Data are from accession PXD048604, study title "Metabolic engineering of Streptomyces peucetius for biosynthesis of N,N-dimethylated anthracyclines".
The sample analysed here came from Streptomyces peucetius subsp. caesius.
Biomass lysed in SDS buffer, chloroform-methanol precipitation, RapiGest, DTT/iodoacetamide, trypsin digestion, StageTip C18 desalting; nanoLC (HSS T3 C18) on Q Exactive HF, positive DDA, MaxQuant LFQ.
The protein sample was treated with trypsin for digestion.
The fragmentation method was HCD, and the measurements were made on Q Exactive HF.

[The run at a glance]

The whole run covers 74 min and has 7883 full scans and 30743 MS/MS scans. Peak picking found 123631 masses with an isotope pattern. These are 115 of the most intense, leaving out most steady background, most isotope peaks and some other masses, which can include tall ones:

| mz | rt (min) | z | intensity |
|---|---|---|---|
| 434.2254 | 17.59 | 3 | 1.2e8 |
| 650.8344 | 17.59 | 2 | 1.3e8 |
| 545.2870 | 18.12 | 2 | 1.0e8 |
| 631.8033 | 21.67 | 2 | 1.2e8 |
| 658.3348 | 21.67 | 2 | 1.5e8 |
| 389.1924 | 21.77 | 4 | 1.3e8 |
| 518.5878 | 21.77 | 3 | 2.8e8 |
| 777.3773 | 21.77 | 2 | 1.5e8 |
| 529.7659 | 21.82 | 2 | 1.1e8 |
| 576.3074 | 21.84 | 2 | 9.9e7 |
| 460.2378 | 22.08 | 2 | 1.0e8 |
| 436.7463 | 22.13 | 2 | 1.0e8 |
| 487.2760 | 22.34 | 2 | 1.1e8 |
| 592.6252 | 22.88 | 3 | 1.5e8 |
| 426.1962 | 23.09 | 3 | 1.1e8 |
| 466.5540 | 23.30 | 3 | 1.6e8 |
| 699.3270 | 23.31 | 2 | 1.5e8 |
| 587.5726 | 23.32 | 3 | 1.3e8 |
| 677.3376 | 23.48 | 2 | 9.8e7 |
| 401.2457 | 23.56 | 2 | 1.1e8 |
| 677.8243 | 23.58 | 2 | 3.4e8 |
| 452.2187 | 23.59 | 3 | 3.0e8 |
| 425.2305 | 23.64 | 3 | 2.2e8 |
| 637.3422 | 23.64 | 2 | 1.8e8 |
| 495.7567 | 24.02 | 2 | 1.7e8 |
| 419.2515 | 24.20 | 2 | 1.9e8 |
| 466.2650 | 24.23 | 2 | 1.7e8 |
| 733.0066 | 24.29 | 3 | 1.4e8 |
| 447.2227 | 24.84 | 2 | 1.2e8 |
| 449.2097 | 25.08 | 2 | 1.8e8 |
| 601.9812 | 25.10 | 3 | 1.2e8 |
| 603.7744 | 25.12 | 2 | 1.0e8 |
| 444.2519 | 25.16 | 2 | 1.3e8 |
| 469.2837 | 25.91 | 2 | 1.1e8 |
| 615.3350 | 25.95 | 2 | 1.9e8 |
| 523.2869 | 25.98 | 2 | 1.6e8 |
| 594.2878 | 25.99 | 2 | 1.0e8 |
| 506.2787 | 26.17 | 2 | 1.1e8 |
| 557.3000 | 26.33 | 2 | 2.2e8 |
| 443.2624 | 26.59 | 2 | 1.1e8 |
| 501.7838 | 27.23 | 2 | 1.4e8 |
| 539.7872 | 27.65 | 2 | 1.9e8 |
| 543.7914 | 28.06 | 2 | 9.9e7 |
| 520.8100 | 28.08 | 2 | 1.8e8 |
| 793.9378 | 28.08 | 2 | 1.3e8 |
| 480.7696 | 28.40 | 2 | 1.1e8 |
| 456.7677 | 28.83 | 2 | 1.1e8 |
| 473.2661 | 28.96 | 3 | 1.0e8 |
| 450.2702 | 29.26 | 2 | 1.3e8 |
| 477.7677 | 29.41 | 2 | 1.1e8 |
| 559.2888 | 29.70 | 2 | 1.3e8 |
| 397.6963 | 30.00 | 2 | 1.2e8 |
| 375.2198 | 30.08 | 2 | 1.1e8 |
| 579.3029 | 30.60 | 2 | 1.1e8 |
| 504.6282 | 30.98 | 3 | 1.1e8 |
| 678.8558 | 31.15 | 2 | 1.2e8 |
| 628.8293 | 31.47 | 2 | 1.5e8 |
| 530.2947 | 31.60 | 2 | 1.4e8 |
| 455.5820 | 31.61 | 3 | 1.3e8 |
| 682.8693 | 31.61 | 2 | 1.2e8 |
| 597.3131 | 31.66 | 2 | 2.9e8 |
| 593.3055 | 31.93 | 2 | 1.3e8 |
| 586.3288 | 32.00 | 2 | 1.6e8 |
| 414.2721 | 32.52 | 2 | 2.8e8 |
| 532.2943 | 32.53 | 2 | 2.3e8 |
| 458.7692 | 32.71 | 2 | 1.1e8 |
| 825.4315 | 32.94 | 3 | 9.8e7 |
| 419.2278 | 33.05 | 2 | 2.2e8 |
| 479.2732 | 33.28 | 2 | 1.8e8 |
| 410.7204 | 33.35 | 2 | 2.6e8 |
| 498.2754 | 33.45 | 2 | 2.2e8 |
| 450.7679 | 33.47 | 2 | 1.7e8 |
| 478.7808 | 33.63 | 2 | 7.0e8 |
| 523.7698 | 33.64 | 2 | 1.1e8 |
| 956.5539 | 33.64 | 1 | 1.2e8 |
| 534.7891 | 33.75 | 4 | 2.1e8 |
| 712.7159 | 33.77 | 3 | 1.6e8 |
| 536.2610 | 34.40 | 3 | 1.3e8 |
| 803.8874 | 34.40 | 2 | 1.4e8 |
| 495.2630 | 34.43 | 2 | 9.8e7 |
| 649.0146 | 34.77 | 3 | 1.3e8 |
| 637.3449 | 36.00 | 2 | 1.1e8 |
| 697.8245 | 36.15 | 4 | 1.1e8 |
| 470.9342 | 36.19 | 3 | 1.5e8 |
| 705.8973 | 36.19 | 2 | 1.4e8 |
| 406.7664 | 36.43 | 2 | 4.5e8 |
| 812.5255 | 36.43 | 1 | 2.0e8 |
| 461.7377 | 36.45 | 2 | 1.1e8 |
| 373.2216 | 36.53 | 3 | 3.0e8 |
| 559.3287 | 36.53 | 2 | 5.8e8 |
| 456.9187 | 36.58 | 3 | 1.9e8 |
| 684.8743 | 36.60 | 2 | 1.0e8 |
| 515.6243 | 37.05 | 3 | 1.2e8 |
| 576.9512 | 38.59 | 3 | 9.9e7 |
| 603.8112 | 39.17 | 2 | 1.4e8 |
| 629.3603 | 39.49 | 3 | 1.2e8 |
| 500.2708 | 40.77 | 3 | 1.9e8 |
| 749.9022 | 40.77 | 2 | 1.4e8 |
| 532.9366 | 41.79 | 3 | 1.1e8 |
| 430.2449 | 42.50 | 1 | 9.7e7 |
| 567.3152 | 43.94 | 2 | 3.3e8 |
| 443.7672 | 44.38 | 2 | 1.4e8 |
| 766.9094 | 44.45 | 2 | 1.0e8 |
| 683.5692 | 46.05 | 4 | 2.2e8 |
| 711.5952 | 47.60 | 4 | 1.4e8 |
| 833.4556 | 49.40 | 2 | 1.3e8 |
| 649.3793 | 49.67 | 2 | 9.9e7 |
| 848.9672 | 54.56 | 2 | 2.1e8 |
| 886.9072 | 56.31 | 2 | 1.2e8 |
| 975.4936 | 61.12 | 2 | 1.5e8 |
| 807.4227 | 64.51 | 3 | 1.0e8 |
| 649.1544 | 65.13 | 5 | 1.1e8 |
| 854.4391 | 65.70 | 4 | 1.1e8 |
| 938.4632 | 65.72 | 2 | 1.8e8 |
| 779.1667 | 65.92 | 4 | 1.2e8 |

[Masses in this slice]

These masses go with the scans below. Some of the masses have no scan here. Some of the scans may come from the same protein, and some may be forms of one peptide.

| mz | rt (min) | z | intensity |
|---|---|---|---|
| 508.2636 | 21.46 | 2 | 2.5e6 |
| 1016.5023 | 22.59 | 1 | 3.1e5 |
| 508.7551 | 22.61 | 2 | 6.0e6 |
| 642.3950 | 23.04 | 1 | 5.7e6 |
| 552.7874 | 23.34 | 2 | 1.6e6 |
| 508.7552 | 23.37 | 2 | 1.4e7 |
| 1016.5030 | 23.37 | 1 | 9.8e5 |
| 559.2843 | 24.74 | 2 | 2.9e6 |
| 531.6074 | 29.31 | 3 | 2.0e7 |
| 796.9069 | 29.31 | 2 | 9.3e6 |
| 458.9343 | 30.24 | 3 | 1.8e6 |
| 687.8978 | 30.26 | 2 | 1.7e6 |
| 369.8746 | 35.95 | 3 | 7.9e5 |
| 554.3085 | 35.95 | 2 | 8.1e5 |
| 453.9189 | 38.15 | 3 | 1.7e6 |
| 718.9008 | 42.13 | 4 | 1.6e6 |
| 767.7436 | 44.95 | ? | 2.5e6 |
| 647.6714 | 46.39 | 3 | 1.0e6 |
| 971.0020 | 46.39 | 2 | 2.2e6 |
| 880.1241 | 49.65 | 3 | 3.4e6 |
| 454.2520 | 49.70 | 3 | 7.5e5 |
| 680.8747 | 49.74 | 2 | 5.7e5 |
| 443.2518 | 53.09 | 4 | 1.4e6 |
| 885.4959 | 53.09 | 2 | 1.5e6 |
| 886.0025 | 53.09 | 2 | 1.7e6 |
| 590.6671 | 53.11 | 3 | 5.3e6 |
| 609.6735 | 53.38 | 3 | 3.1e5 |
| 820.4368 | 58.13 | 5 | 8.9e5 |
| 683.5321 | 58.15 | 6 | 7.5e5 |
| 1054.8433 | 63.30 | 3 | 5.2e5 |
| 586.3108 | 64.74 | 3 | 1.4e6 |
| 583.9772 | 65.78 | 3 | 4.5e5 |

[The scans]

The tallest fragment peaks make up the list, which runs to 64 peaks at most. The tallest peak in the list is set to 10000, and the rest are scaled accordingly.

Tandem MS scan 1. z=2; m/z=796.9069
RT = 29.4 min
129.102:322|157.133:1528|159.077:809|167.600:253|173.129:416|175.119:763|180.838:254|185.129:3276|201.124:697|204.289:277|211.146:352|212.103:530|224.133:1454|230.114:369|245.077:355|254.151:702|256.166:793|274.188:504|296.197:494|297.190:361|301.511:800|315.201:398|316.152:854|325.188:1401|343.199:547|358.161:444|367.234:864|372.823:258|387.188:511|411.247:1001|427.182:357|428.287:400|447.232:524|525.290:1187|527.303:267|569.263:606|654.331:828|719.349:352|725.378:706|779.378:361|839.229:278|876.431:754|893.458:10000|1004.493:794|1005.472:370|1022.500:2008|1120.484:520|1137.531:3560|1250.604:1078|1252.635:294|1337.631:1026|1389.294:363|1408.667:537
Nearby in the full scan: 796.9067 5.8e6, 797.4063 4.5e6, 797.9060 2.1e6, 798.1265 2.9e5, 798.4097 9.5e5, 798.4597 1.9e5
Best match: LAASLDEPAAENHVR
Reliability: confident
Other candidates: none close
Assigned peaks: 175.119 y1 +R, 274.188 y2 +V, 411.247 y3 +H, 525.290 y4 +N, 654.331 y5 +E, 725.378 y6 +A, 893.458 y8 +PA, 447.232 y8++, 1022.500 y9 +E, 1137.531 y10 +D, 569.263 y10++, 1250.604 y11 +L, 1337.631 y12 +S, 1408.667 y13 +A, 185.129 b2 +LA, 256.166 b3 +A, 343.199 b4 +S, 779.378 y7-NH3, 876.431 y8-NH3, 1004.493 y9-H2O, 1005.472 y9-NH3, 1120.484 y10-NH3, 325.188 b4-H2O, 157.133 a2, 315.201 a4, 159.077 internal AS, 173.129 internal SL-CO, 201.124 internal SL, 212.103 internal AAS-H2O, 230.114 internal AAS, 245.077 internal DE, 316.152 internal SLD, 358.161 internal LDE, 387.188 internal ASLD

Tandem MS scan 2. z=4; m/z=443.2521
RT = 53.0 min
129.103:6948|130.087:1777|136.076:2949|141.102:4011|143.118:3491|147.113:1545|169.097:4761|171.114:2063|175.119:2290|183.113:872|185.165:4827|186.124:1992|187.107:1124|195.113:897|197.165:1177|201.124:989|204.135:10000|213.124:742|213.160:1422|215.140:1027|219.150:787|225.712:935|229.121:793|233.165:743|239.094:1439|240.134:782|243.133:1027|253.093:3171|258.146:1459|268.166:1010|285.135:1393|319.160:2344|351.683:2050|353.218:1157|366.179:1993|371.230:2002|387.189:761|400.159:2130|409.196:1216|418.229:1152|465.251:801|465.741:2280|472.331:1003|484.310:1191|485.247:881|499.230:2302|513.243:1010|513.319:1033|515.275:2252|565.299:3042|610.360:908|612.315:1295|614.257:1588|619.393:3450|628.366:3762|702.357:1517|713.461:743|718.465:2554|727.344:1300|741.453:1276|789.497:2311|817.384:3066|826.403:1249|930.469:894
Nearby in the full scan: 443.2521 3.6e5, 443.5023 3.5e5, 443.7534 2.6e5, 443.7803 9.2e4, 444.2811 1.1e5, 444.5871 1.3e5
Best match: KIEISGIVIDHFVDGK
Reliability: confident
Other candidates: none close
Assigned peaks: 147.113 y1 +K, 204.135 y2 +G, 319.160 y3 +D, 418.229 y4 +V, 565.299 y5 +F, 702.357 y6 +H, 351.683 y6++, 817.384 y7 +D, 409.196 y7++, 930.469 y8 +I, 465.741 y8++, 515.275 y9++ +V, 371.230 b3 +KIE, 484.310 b4 +I, 628.366 b6 +SG, 741.453 b7 +I, 129.103 y1-H2O, 130.087 y1-NH3, 186.124 y2-H2O, 187.107 y2-NH3, 353.218 b3-H2O, 610.360 b6-H2O, 713.461 a7, 240.134 internal ISG-H2O, 258.146 internal ISG, 366.179 internal IDH, 387.189 internal EISG, 499.230 internal DHFV, 513.243 internal IDHF

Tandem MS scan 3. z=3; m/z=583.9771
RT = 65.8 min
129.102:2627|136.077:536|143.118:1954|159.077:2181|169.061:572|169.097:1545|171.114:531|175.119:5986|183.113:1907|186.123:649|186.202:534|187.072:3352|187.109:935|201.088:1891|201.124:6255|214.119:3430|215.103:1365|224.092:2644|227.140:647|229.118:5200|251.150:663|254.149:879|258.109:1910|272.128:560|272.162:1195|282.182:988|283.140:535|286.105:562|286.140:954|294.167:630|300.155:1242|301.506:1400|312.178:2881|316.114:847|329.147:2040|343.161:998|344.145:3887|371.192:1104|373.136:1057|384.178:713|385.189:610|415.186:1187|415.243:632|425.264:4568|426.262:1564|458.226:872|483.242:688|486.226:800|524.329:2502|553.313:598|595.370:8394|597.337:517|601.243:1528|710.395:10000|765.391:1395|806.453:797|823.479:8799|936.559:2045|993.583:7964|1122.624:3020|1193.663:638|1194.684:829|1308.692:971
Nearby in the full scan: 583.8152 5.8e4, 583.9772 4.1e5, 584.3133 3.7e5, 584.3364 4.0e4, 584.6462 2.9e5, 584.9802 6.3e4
Best match: GGVDLDAEGLLDAVLHR
Reliability: confident
Other candidates: none close
From: AAA family ATPase (OGH68_29940, A0ABY6IE45)
Assigned peaks: 175.119 y1 +R, 312.178 y2 +H, 425.264 y3 +L, 524.329 y4 +V, 595.370 y5 +A, 710.395 y6 +D, 823.479 y7 +L, 936.559 y8 +L, 993.583 y9 +G, 1122.624 y10 +E, 1193.663 y11 +A, 597.337 y11++, 1308.692 y12 +D, 214.119 b3 +GGV, 329.147 b4 +D, 294.167 y2-H2O, 806.453 y7-NH3, 186.123 a3, 143.118 internal GL-CO, 159.077 internal DA-CO, 171.114 internal GL, 187.072 internal DA, 187.109 internal VD-CO, 201.088 internal AE, 201.124 internal DL-CO, 215.103 internal VD, 229.118 internal DL, 251.150 internal LH, 258.109 internal AEG, 286.140 internal DAV, 300.155 internal LDA, 316.114 internal DAE, 344.145 internal DLD, 371.192 internal AEGL, 373.136 internal DAEG, 415.186 internal DLDA

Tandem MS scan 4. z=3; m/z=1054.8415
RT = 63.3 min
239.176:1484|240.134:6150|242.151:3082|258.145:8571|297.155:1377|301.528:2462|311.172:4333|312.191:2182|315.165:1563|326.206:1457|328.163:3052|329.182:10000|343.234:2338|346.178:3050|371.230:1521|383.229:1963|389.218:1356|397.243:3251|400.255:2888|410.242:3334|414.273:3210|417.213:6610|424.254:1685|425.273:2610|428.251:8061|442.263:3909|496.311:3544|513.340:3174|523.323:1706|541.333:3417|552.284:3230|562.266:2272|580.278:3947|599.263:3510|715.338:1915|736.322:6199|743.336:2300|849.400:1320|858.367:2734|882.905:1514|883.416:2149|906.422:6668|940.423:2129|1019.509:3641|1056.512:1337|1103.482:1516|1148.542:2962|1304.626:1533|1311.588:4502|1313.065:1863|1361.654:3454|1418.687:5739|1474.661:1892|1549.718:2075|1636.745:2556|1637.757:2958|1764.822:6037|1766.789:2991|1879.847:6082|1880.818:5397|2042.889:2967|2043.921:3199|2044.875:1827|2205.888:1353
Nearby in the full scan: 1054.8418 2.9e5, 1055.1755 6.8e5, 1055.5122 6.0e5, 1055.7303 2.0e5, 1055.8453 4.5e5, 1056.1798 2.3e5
Best match: LSGLAVPTFAYYN[+0.9840]GASMGGGVEIGLHC[+57.0215]TYR
Reliability: confident
Other candidates: none close
Assigned peaks: 599.263 y4, 736.322 y5 +H, 849.400 y6 +L, 906.422 y7 +G, 1019.509 y8 +I, 1148.542 y9 +E, 1304.626 y11 +GV, 1361.654 y12 +G, 1418.687 y13 +G, 1549.718 y14 +M, 1636.745 y15 +S, 1764.822 y17 +GA, 882.905 y17++, 1879.847 y18 +N[+0.9840], 940.423 y18++, 2042.889 y19 +Y, 1103.482 y20++ +Y, 1311.588 y24++, 258.145 b3 +LSG, 371.230 b4 +L, 442.263 b5 +A, 541.333 b6 +V, 240.134 b3-H2O, 424.254 b5-H2O, 523.323 b6-H2O, 343.234 a4, 414.273 a5, 513.340 a6, 242.151 internal GLA, 328.163 internal PTF-H2O, 329.182 internal SGLA, 346.178 internal PTF, 417.213 internal PTFA, 580.278 internal PTFAY, 743.336 internal PTFAYY, 1637.757 y15 isotope

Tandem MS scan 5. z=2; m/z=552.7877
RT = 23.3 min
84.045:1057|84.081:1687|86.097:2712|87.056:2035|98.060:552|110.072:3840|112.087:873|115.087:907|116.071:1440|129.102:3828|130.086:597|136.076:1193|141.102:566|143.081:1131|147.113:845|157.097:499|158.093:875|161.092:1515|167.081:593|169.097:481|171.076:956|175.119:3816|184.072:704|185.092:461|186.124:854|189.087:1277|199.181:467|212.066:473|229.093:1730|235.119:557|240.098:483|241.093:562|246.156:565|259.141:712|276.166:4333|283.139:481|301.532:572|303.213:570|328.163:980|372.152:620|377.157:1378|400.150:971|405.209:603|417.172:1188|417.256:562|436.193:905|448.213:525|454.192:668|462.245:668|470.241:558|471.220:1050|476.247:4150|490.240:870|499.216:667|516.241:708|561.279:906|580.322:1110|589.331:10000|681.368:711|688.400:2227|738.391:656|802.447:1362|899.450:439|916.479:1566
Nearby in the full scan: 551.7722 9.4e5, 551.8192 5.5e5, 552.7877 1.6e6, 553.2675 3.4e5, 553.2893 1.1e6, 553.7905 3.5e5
Best match: STNNVIAETR
Reliability: confident
Other candidates: none close
Assigned peaks: 175.119 y1 +R, 276.166 y2 +T, 405.209 y3 +E, 476.247 y4 +A, 589.331 y5 +I, 688.400 y6 +V, 802.447 y7 +N, 916.479 y8 +N, 189.087 b2 +ST, 417.172 b4 +NN, 516.241 b5 +V, 158.093 y1-NH3, 259.141 y2-NH3, 899.450 y8-NH3, 171.076 b2-H2O, 400.150 b4-NH3, 499.216 b5-NH3, 161.092 a2, 229.093 internal NN, 328.163 internal NNV, 84.045 immonium E-H2O, 86.097 immonium L/I, 87.056 immonium N, 112.087 immonium R-NH3

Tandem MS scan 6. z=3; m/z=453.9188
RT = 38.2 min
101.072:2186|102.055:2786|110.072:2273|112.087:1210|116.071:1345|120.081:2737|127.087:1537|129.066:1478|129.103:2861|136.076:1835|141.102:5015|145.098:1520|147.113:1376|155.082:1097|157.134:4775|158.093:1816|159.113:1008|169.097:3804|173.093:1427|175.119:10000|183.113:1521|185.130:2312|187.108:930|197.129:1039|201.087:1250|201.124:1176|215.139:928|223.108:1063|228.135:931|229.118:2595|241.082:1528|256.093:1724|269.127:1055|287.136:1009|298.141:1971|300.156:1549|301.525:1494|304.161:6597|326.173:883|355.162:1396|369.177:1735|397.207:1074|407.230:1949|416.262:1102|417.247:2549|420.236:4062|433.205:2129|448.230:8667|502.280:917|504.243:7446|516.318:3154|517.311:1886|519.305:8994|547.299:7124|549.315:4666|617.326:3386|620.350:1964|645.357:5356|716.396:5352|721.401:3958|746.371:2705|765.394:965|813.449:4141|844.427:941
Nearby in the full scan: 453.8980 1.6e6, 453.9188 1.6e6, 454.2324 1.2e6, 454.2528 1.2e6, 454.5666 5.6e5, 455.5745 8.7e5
Best match: RGYAVPAEVLER
Reliability: confident
Other candidates: none close
From: Tryptophan 2,3-dioxygenase (kynA, A0ABY6I8Y1)
Assigned peaks: 175.119 y1 +R, 304.161 y2 +E, 417.247 y3 +L, 516.318 y4 +V, 645.357 y5 +E, 716.396 y6 +A, 813.449 y7 +P, 407.230 y7++, 448.230 b4, 547.299 b5 +V, 844.427 b8 +PAE, 158.093 y1-NH3, 287.136 y2-NH3, 420.236 a4, 519.305 a5, 298.141 internal PAE, 300.156 internal AEV, 397.207 internal VPAE, 102.055 immonium E, 112.087 immonium R-NH3, 136.076 immonium Y

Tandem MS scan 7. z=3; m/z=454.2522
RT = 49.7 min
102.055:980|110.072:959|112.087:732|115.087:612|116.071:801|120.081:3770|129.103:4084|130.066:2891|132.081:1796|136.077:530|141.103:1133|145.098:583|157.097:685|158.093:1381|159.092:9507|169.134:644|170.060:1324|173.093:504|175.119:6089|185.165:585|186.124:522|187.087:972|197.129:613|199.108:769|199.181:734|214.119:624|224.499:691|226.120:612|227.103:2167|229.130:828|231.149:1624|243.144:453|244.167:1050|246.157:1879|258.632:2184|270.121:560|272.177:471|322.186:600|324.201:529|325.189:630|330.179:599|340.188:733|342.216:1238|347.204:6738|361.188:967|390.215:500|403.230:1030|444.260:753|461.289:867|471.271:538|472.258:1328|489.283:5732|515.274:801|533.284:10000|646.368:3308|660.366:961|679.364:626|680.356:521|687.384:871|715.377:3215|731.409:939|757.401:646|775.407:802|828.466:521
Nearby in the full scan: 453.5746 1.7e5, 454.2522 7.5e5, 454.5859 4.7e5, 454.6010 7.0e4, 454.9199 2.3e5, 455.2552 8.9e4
Best match: KNVFPELWTAR
Reliability: confident
Other candidates: none close
From: Tryptophan 2,3-dioxygenase (kynA, A0ABY6I8Y1)
Assigned peaks: 175.119 y1 +R, 246.157 y2 +A, 347.204 y3 +T, 533.284 y4 +W, 646.368 y5 +L, 775.407 y6 +E, 243.144 b2 +KN, 342.216 b3 +V, 489.283 b4 +F, 715.377 b6 +PE, 828.466 b7 +L, 158.093 y1-NH3, 229.130 y2-NH3, 330.179 y3-NH3, 515.274 y4-H2O, 258.632 y4-NH3++, 757.401 y6-H2O, 226.120 b2-NH3, 324.201 b3-H2O, 325.189 b3-NH3, 471.271 b4-H2O, 472.258 b4-NH3, 461.289 a4, 687.384 a6, 145.098 internal TA-CO, 173.093 internal TA, 186.124 internal NV-CO, 199.108 internal PE-CO, 214.119 internal NV, 227.103 internal PE, 340.188 internal PEL, 361.188 internal NVF, 102.055 immonium E, 112.087 immonium R-NH3, 120.081 immonium F, 159.092 immonium W

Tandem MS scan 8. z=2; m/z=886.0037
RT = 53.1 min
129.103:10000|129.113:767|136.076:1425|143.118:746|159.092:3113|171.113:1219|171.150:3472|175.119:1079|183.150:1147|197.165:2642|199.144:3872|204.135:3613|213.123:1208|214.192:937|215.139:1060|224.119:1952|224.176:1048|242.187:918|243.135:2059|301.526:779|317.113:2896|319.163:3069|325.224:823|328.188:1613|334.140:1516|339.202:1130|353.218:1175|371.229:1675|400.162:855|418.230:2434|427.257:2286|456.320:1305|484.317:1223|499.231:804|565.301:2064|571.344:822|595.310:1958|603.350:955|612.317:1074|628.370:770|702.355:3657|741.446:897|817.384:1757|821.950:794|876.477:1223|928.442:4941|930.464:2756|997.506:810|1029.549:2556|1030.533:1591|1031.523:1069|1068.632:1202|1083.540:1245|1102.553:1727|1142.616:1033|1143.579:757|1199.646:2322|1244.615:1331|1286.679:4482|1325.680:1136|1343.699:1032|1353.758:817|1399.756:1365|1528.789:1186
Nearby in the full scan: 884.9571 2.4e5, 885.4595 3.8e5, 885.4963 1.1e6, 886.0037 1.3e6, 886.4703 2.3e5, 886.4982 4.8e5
Best match: KIEISGIVIDHFVDGK as its M+1 isotope
Reliability: probable
Other candidates: none close
Assigned peaks: 204.135 y2 +GK, 319.163 y3 +D, 418.230 y4 +V, 565.301 y5 +F, 702.355 y6 +H, 817.384 y7 +D, 930.464 y8 +I, 1029.549 y9 +V, 1142.616 y10 +I, 1199.646 y11 +G, 1286.679 y12 +S, 1399.756 y13 +I, 1528.789 y14 +E, 242.187 b2 +KI, 371.229 b3 +E, 484.317 b4 +I, 571.344 b5 +S, 628.370 b6 +G, 741.446 b7 +I, 1068.632 b10 +VID, 603.350 b11++ +H, 129.103 y1-H2O, 224.176 b2-H2O, 353.218 b3-H2O, 214.192 a2, 456.320 a4, 876.477 p-H2O++, 328.188 internal VID, 400.162 internal DHF, 499.231 internal DHFV

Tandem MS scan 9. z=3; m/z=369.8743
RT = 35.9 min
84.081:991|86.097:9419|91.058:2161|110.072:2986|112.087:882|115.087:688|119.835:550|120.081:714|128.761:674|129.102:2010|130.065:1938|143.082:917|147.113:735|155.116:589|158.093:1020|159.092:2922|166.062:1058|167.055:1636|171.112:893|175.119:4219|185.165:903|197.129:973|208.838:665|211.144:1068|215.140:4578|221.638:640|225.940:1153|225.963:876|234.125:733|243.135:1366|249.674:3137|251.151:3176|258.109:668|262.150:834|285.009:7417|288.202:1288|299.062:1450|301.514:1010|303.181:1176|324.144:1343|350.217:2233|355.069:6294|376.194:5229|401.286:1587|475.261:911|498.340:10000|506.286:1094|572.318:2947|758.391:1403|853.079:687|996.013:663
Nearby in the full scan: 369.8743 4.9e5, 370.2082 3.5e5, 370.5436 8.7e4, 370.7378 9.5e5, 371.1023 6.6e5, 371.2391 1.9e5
Best match: VLHWPVNSR
Reliability: confident
Other candidates: none close
From: AAA family ATPase (OGH68_29940, A0ABY6IE45)
Assigned peaks: 175.119 y1 +R, 262.150 y2 +S, 376.194 y3 +N, 475.261 y4 +V, 572.318 y5 +P, 758.391 y6 +W, 350.217 b3 +VLH, 158.093 y1-NH3, 185.165 a2, 86.097 immonium L/I, 110.072 immonium H, 112.087 immonium R-NH3, 159.092 immonium W

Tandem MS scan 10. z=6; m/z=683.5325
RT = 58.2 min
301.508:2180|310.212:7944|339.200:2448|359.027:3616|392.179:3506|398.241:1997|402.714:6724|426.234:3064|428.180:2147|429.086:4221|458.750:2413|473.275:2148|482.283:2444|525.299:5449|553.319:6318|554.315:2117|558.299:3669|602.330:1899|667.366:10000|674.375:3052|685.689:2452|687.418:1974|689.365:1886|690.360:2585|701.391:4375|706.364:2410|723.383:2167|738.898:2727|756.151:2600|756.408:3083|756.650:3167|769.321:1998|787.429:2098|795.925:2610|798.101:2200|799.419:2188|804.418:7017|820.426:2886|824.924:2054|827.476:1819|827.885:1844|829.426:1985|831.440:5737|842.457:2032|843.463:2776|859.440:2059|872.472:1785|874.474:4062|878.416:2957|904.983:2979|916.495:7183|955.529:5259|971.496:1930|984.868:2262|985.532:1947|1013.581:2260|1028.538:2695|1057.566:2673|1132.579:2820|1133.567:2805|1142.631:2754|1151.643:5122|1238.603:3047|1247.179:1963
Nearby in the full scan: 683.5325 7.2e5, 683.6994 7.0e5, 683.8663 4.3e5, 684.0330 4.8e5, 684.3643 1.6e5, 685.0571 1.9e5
Best match: SGAPLVYLDSAATTQKPLQVLDAERDFYLKHNAAVHR as its M+1 isotope
Reliability: probable
Other candidates: none close
Assigned peaks: 482.283 y4, 553.319 y5 +A, 667.366 y6 +N, 804.418 y7 +H, 402.714 y7++, 971.496 y16++, 685.689 y17+++ +L, 831.440 y21+++, 426.234 b5, 525.299 b6 +V, 916.495 b9 +YLD, 904.983 y15-H2O++, 1132.579 y19-H2O++, 398.241 a5, 310.212 internal PLV, 339.200 internal PLQ, 392.179 internal YLD, 473.275 internal PLVY, 701.391 internal PLVYLD

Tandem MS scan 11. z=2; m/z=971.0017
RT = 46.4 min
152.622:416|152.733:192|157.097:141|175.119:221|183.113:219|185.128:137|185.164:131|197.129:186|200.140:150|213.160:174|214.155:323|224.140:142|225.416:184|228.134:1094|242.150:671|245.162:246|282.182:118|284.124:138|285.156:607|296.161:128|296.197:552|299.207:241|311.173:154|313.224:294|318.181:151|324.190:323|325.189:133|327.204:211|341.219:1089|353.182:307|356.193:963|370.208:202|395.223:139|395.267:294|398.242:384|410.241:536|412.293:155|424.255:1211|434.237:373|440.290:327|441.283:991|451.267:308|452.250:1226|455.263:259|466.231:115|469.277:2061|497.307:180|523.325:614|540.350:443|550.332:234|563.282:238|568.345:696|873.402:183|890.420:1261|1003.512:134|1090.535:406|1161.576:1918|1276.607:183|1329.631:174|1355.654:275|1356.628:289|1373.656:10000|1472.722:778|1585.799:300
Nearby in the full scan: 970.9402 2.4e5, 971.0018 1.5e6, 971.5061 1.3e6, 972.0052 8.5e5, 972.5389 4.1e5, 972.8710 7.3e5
Best match: AGVQLVPDASIPTEETGTR
Reliability: confident
Other candidates: none close
From: DNA integrity scanning protein DisA (disA, A0ABY6I9E6)
Assigned peaks: 175.119 y1 +R, 434.237 y4 +TGT, 563.282 y5 +E, 890.420 y8 +PTE, 1003.512 y9 +I, 1090.535 y10 +S, 1161.576 y11 +A, 1276.607 y12 +D, 1373.656 y13 +P, 1472.722 y14 +V, 1585.799 y15 +L, 228.134 b3 +AGV, 356.193 b4 +Q, 469.277 b5 +L, 568.345 b6 +V, 873.402 y8-NH3, 1355.654 y13-H2O, 1356.628 y13-NH3, 451.267 b5-H2O, 452.250 b5-NH3, 550.332 b6-H2O, 200.140 a3, 441.283 a5, 540.350 a6, 157.097 internal GV, 185.164 internal LV-CO, 197.129 internal VP, 213.160 internal LV, 214.155 internal QL-CO, 242.150 internal QL, 284.124 internal PDA, 285.156 internal GVQ, 341.219 internal VQL, 398.242 internal GVQL, 440.290 internal VQLV

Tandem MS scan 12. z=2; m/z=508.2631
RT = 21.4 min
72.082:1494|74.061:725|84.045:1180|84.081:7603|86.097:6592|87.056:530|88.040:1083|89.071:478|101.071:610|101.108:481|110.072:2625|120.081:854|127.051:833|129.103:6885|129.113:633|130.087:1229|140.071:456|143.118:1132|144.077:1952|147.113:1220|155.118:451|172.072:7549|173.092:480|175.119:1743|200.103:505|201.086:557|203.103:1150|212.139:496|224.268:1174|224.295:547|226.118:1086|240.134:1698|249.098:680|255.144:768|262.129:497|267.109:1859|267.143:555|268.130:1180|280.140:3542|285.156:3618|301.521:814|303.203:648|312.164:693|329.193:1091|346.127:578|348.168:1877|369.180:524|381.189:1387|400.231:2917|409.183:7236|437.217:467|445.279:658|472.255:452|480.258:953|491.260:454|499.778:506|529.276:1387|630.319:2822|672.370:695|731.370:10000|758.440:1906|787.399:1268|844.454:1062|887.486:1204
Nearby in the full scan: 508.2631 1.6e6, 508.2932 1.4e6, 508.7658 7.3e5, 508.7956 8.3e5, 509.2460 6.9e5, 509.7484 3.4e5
Best match: NGITTEAGPR
Reliability: confident
Other candidates: none close
Assigned peaks: 175.119 y1 +R, 329.193 y3 +GP, 400.231 y4 +A, 529.276 y5 +E, 630.319 y6 +T, 731.370 y7 +T, 844.454 y8 +I, 172.072 b2 +NG, 285.156 b3 +I, 255.144 y2-NH3, 312.164 y3-NH3, 267.143 b3-H2O, 268.130 b3-NH3, 369.180 b4-NH3, 87.056 a1, 144.077 a2, 173.092 internal EA-CO, 201.086 internal EA, 203.103 internal TT, 226.118 internal AGP, 74.061 immonium T, 84.045 immonium E-H2O, 86.097 immonium L/I, 129.113 immonium R
Likely interfering peptide: KEALEAAGVK (2+), giving 147.113 y1, 303.203 y3, 445.279 y5, 758.440 y8, 887.486 y9

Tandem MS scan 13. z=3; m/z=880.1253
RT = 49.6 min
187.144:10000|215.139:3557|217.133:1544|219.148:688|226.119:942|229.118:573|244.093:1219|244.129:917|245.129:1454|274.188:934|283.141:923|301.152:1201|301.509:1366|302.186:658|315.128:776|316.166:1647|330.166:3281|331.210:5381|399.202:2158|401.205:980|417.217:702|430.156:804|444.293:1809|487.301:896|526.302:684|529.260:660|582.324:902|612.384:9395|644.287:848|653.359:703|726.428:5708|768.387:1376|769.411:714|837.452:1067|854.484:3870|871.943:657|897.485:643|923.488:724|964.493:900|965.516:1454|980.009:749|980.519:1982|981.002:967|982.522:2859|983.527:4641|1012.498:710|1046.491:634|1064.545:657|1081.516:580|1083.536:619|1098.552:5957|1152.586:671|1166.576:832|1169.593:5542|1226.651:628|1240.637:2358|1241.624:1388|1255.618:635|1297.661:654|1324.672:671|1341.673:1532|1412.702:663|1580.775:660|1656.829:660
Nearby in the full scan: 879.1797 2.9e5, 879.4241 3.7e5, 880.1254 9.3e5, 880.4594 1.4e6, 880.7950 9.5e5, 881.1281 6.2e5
Best match: TLDAGADKPLPFATAADEQNPALGVR
Reliability: confident
Other candidates: none close
Assigned peaks: 274.188 y2 +VR, 331.210 y3 +G, 444.293 y4 +L, 612.384 y6 +PA, 726.428 y7 +N, 854.484 y8 +Q, 983.527 y9 +E, 1098.552 y10 +D, 1169.593 y11 +A, 1240.637 y12 +A, 1341.673 y13 +T, 1412.702 y14 +A, 1656.829 y16 +PF, 215.139 b2 +TL, 330.166 b3 +D, 401.205 b4 +A, 529.260 b6 +GA, 644.287 b7 +D, 982.522 b10 +KPL, 1226.651 b12 +PF, 1297.661 b13 +A, 837.452 y8-NH3, 965.516 y9-H2O, 1081.516 y10-NH3, 187.144 a2, 217.133 internal PF-CO, 229.118 internal LD, 244.093 internal DAG, 244.129 internal DK, 245.129 internal PF, 283.141 internal NPA, 315.128 internal DAGA, 316.166 internal PFA, 417.217 internal PFAT, 526.302 internal PLPFA

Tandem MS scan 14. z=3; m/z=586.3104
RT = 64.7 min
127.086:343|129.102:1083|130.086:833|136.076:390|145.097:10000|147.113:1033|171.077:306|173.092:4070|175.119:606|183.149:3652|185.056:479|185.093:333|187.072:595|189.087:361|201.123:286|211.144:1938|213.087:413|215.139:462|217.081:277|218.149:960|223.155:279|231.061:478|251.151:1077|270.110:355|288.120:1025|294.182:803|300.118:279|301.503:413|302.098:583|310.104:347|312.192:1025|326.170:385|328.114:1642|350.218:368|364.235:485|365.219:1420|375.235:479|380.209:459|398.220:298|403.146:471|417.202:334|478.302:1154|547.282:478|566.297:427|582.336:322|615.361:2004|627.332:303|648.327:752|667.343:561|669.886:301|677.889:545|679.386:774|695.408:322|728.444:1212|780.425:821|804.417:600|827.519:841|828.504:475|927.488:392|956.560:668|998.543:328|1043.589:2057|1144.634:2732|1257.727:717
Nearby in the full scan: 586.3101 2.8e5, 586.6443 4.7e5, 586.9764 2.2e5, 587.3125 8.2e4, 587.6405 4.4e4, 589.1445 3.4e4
Best match: TADDPLTSEVIHLFAK
Reliability: confident
Other candidates: none close
Assigned peaks: 147.113 y1 +K, 218.149 y2 +A, 365.219 y3 +F, 478.302 y4 +L, 615.361 y5 +H, 728.444 y6 +I, 827.519 y7 +V, 956.560 y8 +E, 1043.589 y9 +S, 1144.634 y10 +T, 1257.727 y11 +L, 677.889 y12++ +P, 173.092 b2 +TA, 288.120 b3 +D, 403.146 b4 +D, 129.102 y1-H2O, 130.086 y1-NH3, 201.123 y2-NH3, 270.110 b3-H2O, 145.097 a2, 171.077 internal TS-H2O, 183.149 internal PL-CO, 185.093 internal DP-CO, 187.072 internal AD, 189.087 internal TS, 211.144 internal PL, 213.087 internal DP, 215.139 internal LT, 217.081 internal SE, 223.155 internal IH-CO, 231.061 internal DD, 251.151 internal IH, 294.182 internal PLT-H2O, 302.098 internal ADD, 312.192 internal PLT, 326.170 internal DPL, 328.114 internal DDP, 350.218 internal VIH, 364.235 internal IHL, 398.220 internal HLF, 627.332 internal PLTSEV

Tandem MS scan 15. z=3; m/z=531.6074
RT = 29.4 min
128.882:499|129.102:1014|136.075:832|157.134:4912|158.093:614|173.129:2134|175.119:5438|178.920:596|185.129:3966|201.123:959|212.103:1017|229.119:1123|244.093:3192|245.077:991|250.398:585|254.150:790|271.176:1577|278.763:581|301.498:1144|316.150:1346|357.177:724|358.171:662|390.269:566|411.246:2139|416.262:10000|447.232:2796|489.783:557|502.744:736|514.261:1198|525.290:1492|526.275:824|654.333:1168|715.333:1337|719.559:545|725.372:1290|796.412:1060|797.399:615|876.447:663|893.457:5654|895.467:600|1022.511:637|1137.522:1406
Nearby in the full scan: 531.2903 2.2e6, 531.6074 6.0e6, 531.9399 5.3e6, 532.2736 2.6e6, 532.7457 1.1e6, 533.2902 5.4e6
Same neutral mass as scan 1, at another charge and at about the same time. Shared peaks include scan 1's y3, y4, y5, y6, y8, y8++, y9 and y10.
Best match: LAASLDEPAAENHVR
Reliability: confident
Other candidates: none close
Assigned peaks: 175.119 y1 +R, 411.246 y3 +HV, 525.290 y4 +N, 654.333 y5 +E, 725.372 y6 +A, 796.412 y7 +A, 893.457 y8 +P, 447.232 y8++, 1022.511 y9 +E, 1137.522 y10 +D, 185.129 b2 +LA, 797.399 b8, 158.093 y1-NH3, 876.447 y8-NH3, 502.744 y9-H2O++, 157.134 a2, 173.129 internal SL-CO, 201.123 internal SL, 229.119 internal LD, 244.093 internal EN, 245.077 internal DE, 316.150 internal SLD

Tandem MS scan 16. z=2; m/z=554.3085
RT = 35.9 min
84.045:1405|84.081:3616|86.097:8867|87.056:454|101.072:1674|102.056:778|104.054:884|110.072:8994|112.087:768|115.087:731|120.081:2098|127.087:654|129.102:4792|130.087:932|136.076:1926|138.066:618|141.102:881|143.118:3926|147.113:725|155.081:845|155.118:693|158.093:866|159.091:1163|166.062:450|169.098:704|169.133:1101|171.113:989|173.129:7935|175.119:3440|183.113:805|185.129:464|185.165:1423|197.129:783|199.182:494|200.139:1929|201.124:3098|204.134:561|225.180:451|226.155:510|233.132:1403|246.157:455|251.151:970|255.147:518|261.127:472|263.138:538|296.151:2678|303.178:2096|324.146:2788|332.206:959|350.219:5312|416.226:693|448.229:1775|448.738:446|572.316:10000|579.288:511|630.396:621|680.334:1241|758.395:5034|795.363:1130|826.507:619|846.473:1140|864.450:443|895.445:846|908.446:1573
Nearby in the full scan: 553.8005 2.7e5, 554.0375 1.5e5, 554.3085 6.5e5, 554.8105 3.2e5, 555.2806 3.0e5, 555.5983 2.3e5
Same neutral mass as scan 9, at another charge and at about the same time. Recurring here: scan 9's b3, y1, y5 and y6.
Best match: VLHWPVNSR
Reliability: confident
Other candidates: none close
From: AAA family ATPase (OGH68_29940, A0ABY6IE45)
Assigned peaks: 175.119 y1 +R, 572.316 y5, 758.395 y6 +W, 448.229 y7++ +H, 350.219 b3 +VLH, 158.093 y1-NH3, 332.206 b3-H2O, 185.165 a2, 169.133 internal PV-CO, 197.129 internal PV, 251.151 internal LH, 296.151 internal HW-CO, 324.146 internal HW, 86.097 immonium L/I, 87.056 immonium N, 110.072 immonium H, 112.087 immonium R-NH3, 159.091 immonium W

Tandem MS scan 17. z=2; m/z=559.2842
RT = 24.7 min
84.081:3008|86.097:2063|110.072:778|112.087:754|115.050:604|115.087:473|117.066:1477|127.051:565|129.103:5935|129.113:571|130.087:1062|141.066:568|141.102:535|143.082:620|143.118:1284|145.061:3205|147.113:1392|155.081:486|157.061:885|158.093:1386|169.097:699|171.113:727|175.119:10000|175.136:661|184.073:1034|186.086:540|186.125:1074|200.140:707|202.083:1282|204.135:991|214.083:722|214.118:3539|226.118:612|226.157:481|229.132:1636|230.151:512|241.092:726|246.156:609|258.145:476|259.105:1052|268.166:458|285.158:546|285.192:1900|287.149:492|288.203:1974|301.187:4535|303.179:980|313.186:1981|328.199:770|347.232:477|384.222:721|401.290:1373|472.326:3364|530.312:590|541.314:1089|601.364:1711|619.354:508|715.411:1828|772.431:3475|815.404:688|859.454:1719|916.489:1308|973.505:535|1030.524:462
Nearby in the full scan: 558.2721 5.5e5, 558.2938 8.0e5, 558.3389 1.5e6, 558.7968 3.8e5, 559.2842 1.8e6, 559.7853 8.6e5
Best match: SGGGSGNEALIR
Reliability: confident
Other candidates: none close
From: DNA integrity scanning protein DisA (disA, A0ABY6I9E6)
Assigned peaks: 175.119 y1 +R, 288.203 y2 +I, 401.290 y3 +L, 472.326 y4 +A, 601.364 y5 +E, 715.411 y6 +N, 772.431 y7 +G, 859.454 y8 +S, 916.489 y9 +G, 973.505 y10 +G, 1030.524 y11 +G, 145.061 b2 +SG, 202.083 b3 +G, 259.105 b4 +G, 158.093 y1-NH3, 127.051 b2-H2O, 184.073 b3-H2O, 241.092 b4-H2O, 117.066 a2, 115.050 internal GG, 86.097 immonium L/I, 112.087 immonium R-NH3, 129.113 immonium R

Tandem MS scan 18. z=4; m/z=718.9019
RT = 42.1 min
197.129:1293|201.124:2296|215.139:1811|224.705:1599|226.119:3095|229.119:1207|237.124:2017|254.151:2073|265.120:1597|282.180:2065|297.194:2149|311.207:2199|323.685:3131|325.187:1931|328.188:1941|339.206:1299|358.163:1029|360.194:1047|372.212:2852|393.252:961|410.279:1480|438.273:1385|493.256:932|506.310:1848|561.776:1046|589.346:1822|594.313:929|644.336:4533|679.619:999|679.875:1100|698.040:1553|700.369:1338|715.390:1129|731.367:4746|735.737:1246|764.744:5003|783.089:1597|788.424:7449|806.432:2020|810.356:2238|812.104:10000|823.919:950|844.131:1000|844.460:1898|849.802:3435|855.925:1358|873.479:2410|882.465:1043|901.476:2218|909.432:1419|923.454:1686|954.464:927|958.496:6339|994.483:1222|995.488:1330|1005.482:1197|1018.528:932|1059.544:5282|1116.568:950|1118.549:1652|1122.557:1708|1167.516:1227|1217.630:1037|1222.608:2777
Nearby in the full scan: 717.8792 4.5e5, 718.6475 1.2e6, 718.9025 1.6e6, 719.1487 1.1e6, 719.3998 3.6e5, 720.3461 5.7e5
Best match: VGPALAASLQLAGHRPVAASGVSDESVRR as its M+1 isotope
Reliability: possible
Other candidates: none close
Assigned peaks: 323.685 y5++, 698.040 y20+++, 735.737 y21+++ +L, 764.744 y22+++ +S, 788.424 y23+++ +A, 812.104 y24+++ +A, 849.802 y25+++ +L, 873.479 y26+++ +A, 679.619 y27++++ +P, 254.151 b3 +VGP, 325.187 b4 +A, 438.273 b5 +L, 297.194 a4, 410.279 a5, 226.119 internal GPA, 282.180 internal PAL, 339.206 internal GPAL, 679.875 y27++++ isotope

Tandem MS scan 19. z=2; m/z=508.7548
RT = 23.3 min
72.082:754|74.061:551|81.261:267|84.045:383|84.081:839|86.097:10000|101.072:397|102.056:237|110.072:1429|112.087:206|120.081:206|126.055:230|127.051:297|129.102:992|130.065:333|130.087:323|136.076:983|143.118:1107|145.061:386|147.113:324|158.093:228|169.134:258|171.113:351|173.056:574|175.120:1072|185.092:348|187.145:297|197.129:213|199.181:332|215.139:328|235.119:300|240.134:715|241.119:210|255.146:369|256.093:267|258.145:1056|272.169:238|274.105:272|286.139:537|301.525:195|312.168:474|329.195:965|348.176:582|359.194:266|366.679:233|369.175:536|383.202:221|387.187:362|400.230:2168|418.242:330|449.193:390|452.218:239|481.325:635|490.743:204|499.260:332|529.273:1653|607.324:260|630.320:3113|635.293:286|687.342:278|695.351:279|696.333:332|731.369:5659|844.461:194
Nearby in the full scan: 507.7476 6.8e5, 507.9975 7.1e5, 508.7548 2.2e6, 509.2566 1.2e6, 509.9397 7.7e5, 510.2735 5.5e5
Against scan 12, the neutral mass is about 0.98 Da heavier. Recurring here: that scan's y1, y3, y4, y5, y6, y7 and y8. Shifted by that mass: scan 12's b2 to 173.056, b3 to 286.139.
Best match: N[+0.9840]GITTEAGPR
Reliability: confident
Other candidates: none close
Assigned peaks: 175.120 y1 +R, 272.169 y2 +P, 329.195 y3 +G, 400.230 y4 +A, 529.273 y5 +E, 630.320 y6 +T, 731.369 y7 +T, 844.461 y8 +I, 173.056 b2 +N[+0.9840]G, 286.139 b3 +I, 387.187 b4 +T, 158.093 y1-NH3, 255.146 y2-NH3, 312.168 y3-NH3, 383.202 y4-NH3, 369.175 b4-H2O, 145.061 a2, 258.145 a3, 359.194 a4, 143.118 internal GI-CO, 171.113 internal GI, 187.145 internal IT-CO, 197.129 internal IT-H2O, 215.139 internal IT, 74.061 immonium T, 84.045 immonium E-H2O, 86.097 immonium L/I, 102.056 immonium E, 112.087 immonium R-NH3

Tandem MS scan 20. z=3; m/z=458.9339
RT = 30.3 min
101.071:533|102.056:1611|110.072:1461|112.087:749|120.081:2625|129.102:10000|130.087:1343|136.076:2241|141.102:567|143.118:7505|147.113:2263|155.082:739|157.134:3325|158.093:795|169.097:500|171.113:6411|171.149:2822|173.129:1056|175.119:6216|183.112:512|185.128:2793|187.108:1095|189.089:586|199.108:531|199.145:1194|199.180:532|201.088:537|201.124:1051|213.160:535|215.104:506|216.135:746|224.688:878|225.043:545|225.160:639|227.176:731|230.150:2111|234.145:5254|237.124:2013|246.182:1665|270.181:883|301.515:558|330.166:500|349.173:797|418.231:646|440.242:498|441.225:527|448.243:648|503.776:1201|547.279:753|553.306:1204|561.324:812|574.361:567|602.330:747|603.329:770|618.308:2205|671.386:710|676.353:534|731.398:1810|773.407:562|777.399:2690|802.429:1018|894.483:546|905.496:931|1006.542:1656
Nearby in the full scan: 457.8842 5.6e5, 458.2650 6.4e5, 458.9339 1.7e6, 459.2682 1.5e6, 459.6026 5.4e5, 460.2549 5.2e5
Best match: VAVVTKTDLVDSK
Reliability: confident
Other candidates: none close
Assigned peaks: 147.113 y1 +K, 234.145 y2 +S, 349.173 y3 +D, 448.243 y4 +V, 561.324 y5 +L, 676.353 y6 +D, 777.399 y7 +T, 905.496 y8 +K, 1006.542 y9 +T, 503.776 y9++, 553.306 y10++ +V, 171.113 b2 +VA, 270.181 b3 +V, 129.102 y1-H2O, 130.087 y1-NH3, 216.135 y2-H2O, 330.166 y6-NH3++, 143.118 a2

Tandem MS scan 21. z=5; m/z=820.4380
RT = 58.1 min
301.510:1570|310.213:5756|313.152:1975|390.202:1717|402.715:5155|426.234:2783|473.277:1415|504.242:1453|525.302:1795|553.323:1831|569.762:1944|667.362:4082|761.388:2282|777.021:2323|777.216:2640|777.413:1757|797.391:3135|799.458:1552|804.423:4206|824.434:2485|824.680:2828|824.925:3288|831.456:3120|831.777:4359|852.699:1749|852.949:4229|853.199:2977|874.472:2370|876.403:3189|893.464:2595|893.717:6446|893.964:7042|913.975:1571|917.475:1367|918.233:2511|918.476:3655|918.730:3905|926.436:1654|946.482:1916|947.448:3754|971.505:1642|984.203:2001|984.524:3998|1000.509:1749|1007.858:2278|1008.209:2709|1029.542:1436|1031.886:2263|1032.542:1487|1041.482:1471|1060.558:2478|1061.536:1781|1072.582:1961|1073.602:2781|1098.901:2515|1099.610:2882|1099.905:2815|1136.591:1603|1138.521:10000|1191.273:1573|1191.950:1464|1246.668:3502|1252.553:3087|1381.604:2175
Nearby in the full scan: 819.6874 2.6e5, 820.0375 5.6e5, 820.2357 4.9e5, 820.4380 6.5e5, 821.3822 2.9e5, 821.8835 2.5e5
Best match: SGAPLVYLDSAATTQKPLQVLDAERDFYLKHNAAVHR as its M+3 isotope
Reliability: probable
Other candidates: none close
Assigned peaks: 553.323 y5, 667.362 y6 +N, 804.423 y7 +H, 402.715 y7++, 913.975 y15++, 761.388 y19+++, 1246.668 y21++ +PL, 831.456 y21+++, 984.203 y25+++, 1007.858 y26+++ +A, 1060.558 y28+++ +SA, 1098.901 y29+++ +D, 1136.591 y30+++ +L, 313.152 b4, 426.234 b5 +L, 525.302 b6 +V, 971.505 b19++, 310.213 internal PLV, 473.277 internal PLVY

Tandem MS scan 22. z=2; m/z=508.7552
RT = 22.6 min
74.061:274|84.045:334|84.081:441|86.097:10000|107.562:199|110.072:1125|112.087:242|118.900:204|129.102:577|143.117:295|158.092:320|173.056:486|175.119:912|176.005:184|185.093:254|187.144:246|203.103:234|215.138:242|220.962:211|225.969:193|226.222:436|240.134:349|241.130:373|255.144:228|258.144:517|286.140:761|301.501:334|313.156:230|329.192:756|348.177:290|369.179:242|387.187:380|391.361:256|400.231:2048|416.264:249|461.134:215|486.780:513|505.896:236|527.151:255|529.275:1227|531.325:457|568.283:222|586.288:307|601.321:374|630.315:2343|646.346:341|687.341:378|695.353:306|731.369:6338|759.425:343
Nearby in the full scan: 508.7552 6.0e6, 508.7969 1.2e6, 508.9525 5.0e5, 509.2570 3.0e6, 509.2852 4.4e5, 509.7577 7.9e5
Same precursor as scan 19. Shared peaks include scan 19's b3, b4, y1, y3, y4, y5, y6 and y7.
Best match: N[+0.9840]GITTEAGPR
Reliability: confident
Other candidates: none close
Assigned peaks: 175.119 y1 +R, 329.192 y3 +GP, 400.231 y4 +A, 529.275 y5 +E, 630.315 y6 +T, 731.369 y7 +T, 173.056 b2 +N[+0.9840]G, 286.140 b3 +I, 387.187 b4 +T, 158.092 y1-NH3, 255.144 y2-NH3, 369.179 b4-H2O, 258.144 a3, 185.093 internal TT-H2O, 187.144 internal IT-CO, 203.103 internal TT, 215.138 internal IT, 74.061 immonium T, 84.045 immonium E-H2O, 86.097 immonium L/I, 112.087 immonium R-NH3

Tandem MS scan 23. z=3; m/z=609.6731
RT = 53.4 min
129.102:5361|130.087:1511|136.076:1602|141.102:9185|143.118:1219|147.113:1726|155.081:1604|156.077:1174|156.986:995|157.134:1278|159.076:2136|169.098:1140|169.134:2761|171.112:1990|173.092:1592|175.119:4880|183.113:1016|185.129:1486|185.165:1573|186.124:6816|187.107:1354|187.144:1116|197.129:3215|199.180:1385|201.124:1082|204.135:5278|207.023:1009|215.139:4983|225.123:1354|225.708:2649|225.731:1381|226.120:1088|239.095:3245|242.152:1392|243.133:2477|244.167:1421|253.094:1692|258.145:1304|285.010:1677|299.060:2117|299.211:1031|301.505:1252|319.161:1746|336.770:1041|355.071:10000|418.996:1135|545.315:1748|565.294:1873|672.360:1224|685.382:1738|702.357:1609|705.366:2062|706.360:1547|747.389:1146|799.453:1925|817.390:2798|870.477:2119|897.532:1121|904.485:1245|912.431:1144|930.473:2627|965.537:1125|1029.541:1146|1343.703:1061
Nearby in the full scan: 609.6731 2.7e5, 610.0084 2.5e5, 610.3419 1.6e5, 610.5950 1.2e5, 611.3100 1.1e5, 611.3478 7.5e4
Compared with scan 2, the neutral mass is about 57.02 Da heavier. Recurring here: scan 2's y1, y2, y3, y5, y6, y7 and y8. Moved by the same mass: that scan's b6 to 685.382.
Best match: [+57.0215]-KIEISGIVIDHFVDGK
Reliability: possible
Other candidates: K[+57.0215]IEISGIVIDHFVDGK - unlikely
Same sequence; the site is what is uncertain.
Assigned peaks under the best match: 147.113 y1 +K, 204.135 y2 +G, 319.161 y3 +D, 565.294 y5 +FV, 702.357 y6 +H, 817.390 y7 +D, 930.473 y8 +I, 1029.541 y9 +V, 186.124 b1 +[+57.0215]-K, 299.211 b2 +I, 685.382 b6, 897.532 b8 +IV, 129.102 y1-H2O, 130.087 y1-NH3, 187.107 y2-NH3, 141.102 b2-H2O++, 258.145 internal ISG

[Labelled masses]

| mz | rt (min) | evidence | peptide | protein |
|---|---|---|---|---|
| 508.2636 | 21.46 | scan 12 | NGITTEAGPR | - |
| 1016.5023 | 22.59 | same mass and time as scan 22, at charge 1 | N[+0.9840]GITTEAGPR | - |
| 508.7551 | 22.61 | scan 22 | N[+0.9840]GITTEAGPR | - |
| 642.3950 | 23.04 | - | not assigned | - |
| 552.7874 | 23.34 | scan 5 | STNNVIAETR | - |
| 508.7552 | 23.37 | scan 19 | N[+0.9840]GITTEAGPR | - |
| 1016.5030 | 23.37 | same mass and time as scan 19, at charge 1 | N[+0.9840]GITTEAGPR | - |
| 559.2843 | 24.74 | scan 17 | SGGGSGNEALIR | disA |
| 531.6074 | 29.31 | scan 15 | LAASLDEPAAENHVR | - |
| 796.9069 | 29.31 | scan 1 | LAASLDEPAAENHVR | - |
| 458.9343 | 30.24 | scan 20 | VAVVTKTDLVDSK | - |
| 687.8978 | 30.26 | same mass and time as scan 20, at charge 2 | VAVVTKTDLVDSK | - |
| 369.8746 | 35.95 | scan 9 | VLHWPVNSR | AAA family ATPase (A0ABY6IE45) |
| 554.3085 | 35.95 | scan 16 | VLHWPVNSR | AAA family ATPase (A0ABY6IE45) |
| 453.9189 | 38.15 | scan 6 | RGYAVPAEVLER | kynA |
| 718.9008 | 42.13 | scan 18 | VGPALAASLQLAGHRPVAASGVSDESVRR as its M+1 isotope (uncertain) | - |
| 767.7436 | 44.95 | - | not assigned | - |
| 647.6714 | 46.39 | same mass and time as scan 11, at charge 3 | AGVQLVPDASIPTEETGTR | disA |
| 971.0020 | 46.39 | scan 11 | AGVQLVPDASIPTEETGTR | disA |
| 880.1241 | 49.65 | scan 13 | TLDAGADKPLPFATAADEQNPALGVR | - |
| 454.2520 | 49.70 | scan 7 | KNVFPELWTAR | kynA |
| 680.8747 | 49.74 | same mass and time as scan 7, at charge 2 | KNVFPELWTAR | kynA |
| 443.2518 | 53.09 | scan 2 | KIEISGIVIDHFVDGK | - |
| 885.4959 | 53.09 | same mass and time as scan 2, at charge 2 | KIEISGIVIDHFVDGK | - |
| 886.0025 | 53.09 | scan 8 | KIEISGIVIDHFVDGK as its M+1 isotope | - |
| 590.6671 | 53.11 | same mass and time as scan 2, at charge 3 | KIEISGIVIDHFVDGK | - |
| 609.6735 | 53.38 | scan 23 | [+57.0215]-KIEISGIVIDHFVDGK (uncertain) | - |
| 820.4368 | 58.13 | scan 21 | SGAPLVYLDSAATTQKPLQVLDAERDFYLKHNAAVHR as its M+3 isotope | - |
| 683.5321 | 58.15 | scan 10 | SGAPLVYLDSAATTQKPLQVLDAERDFYLKHNAAVHR as its M+1 isotope | - |
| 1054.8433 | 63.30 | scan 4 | LSGLAVPTFAYYN[+0.9840]GASMGGGVEIGLHC[+57.0215]TYR | - |
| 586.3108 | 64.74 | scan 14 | TADDPLTSEVIHLFAK | - |
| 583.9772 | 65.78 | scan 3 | GGVDLDAEGLLDAVLHR | AAA family ATPase (A0ABY6IE45) |

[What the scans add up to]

- Scans 3, 9 and 16: 2 peptides of AAA family ATPase (OGH68_29940, A0ABY6IE45). These scans cover residues 104-112 and 321-337 of its 342 residues.
- Scans 6 and 7: 2 peptides of Tryptophan 2,3-dioxygenase (kynA, A0ABY6I8Y1). These scans cover residues 170-181 and 259-269 of its 272 residues.
- Scans 11 and 17: 2 peptides of DNA integrity scanning protein DisA (disA, A0ABY6I9E6). These scans cover residues 13-24 and 101-119 of its 374 residues.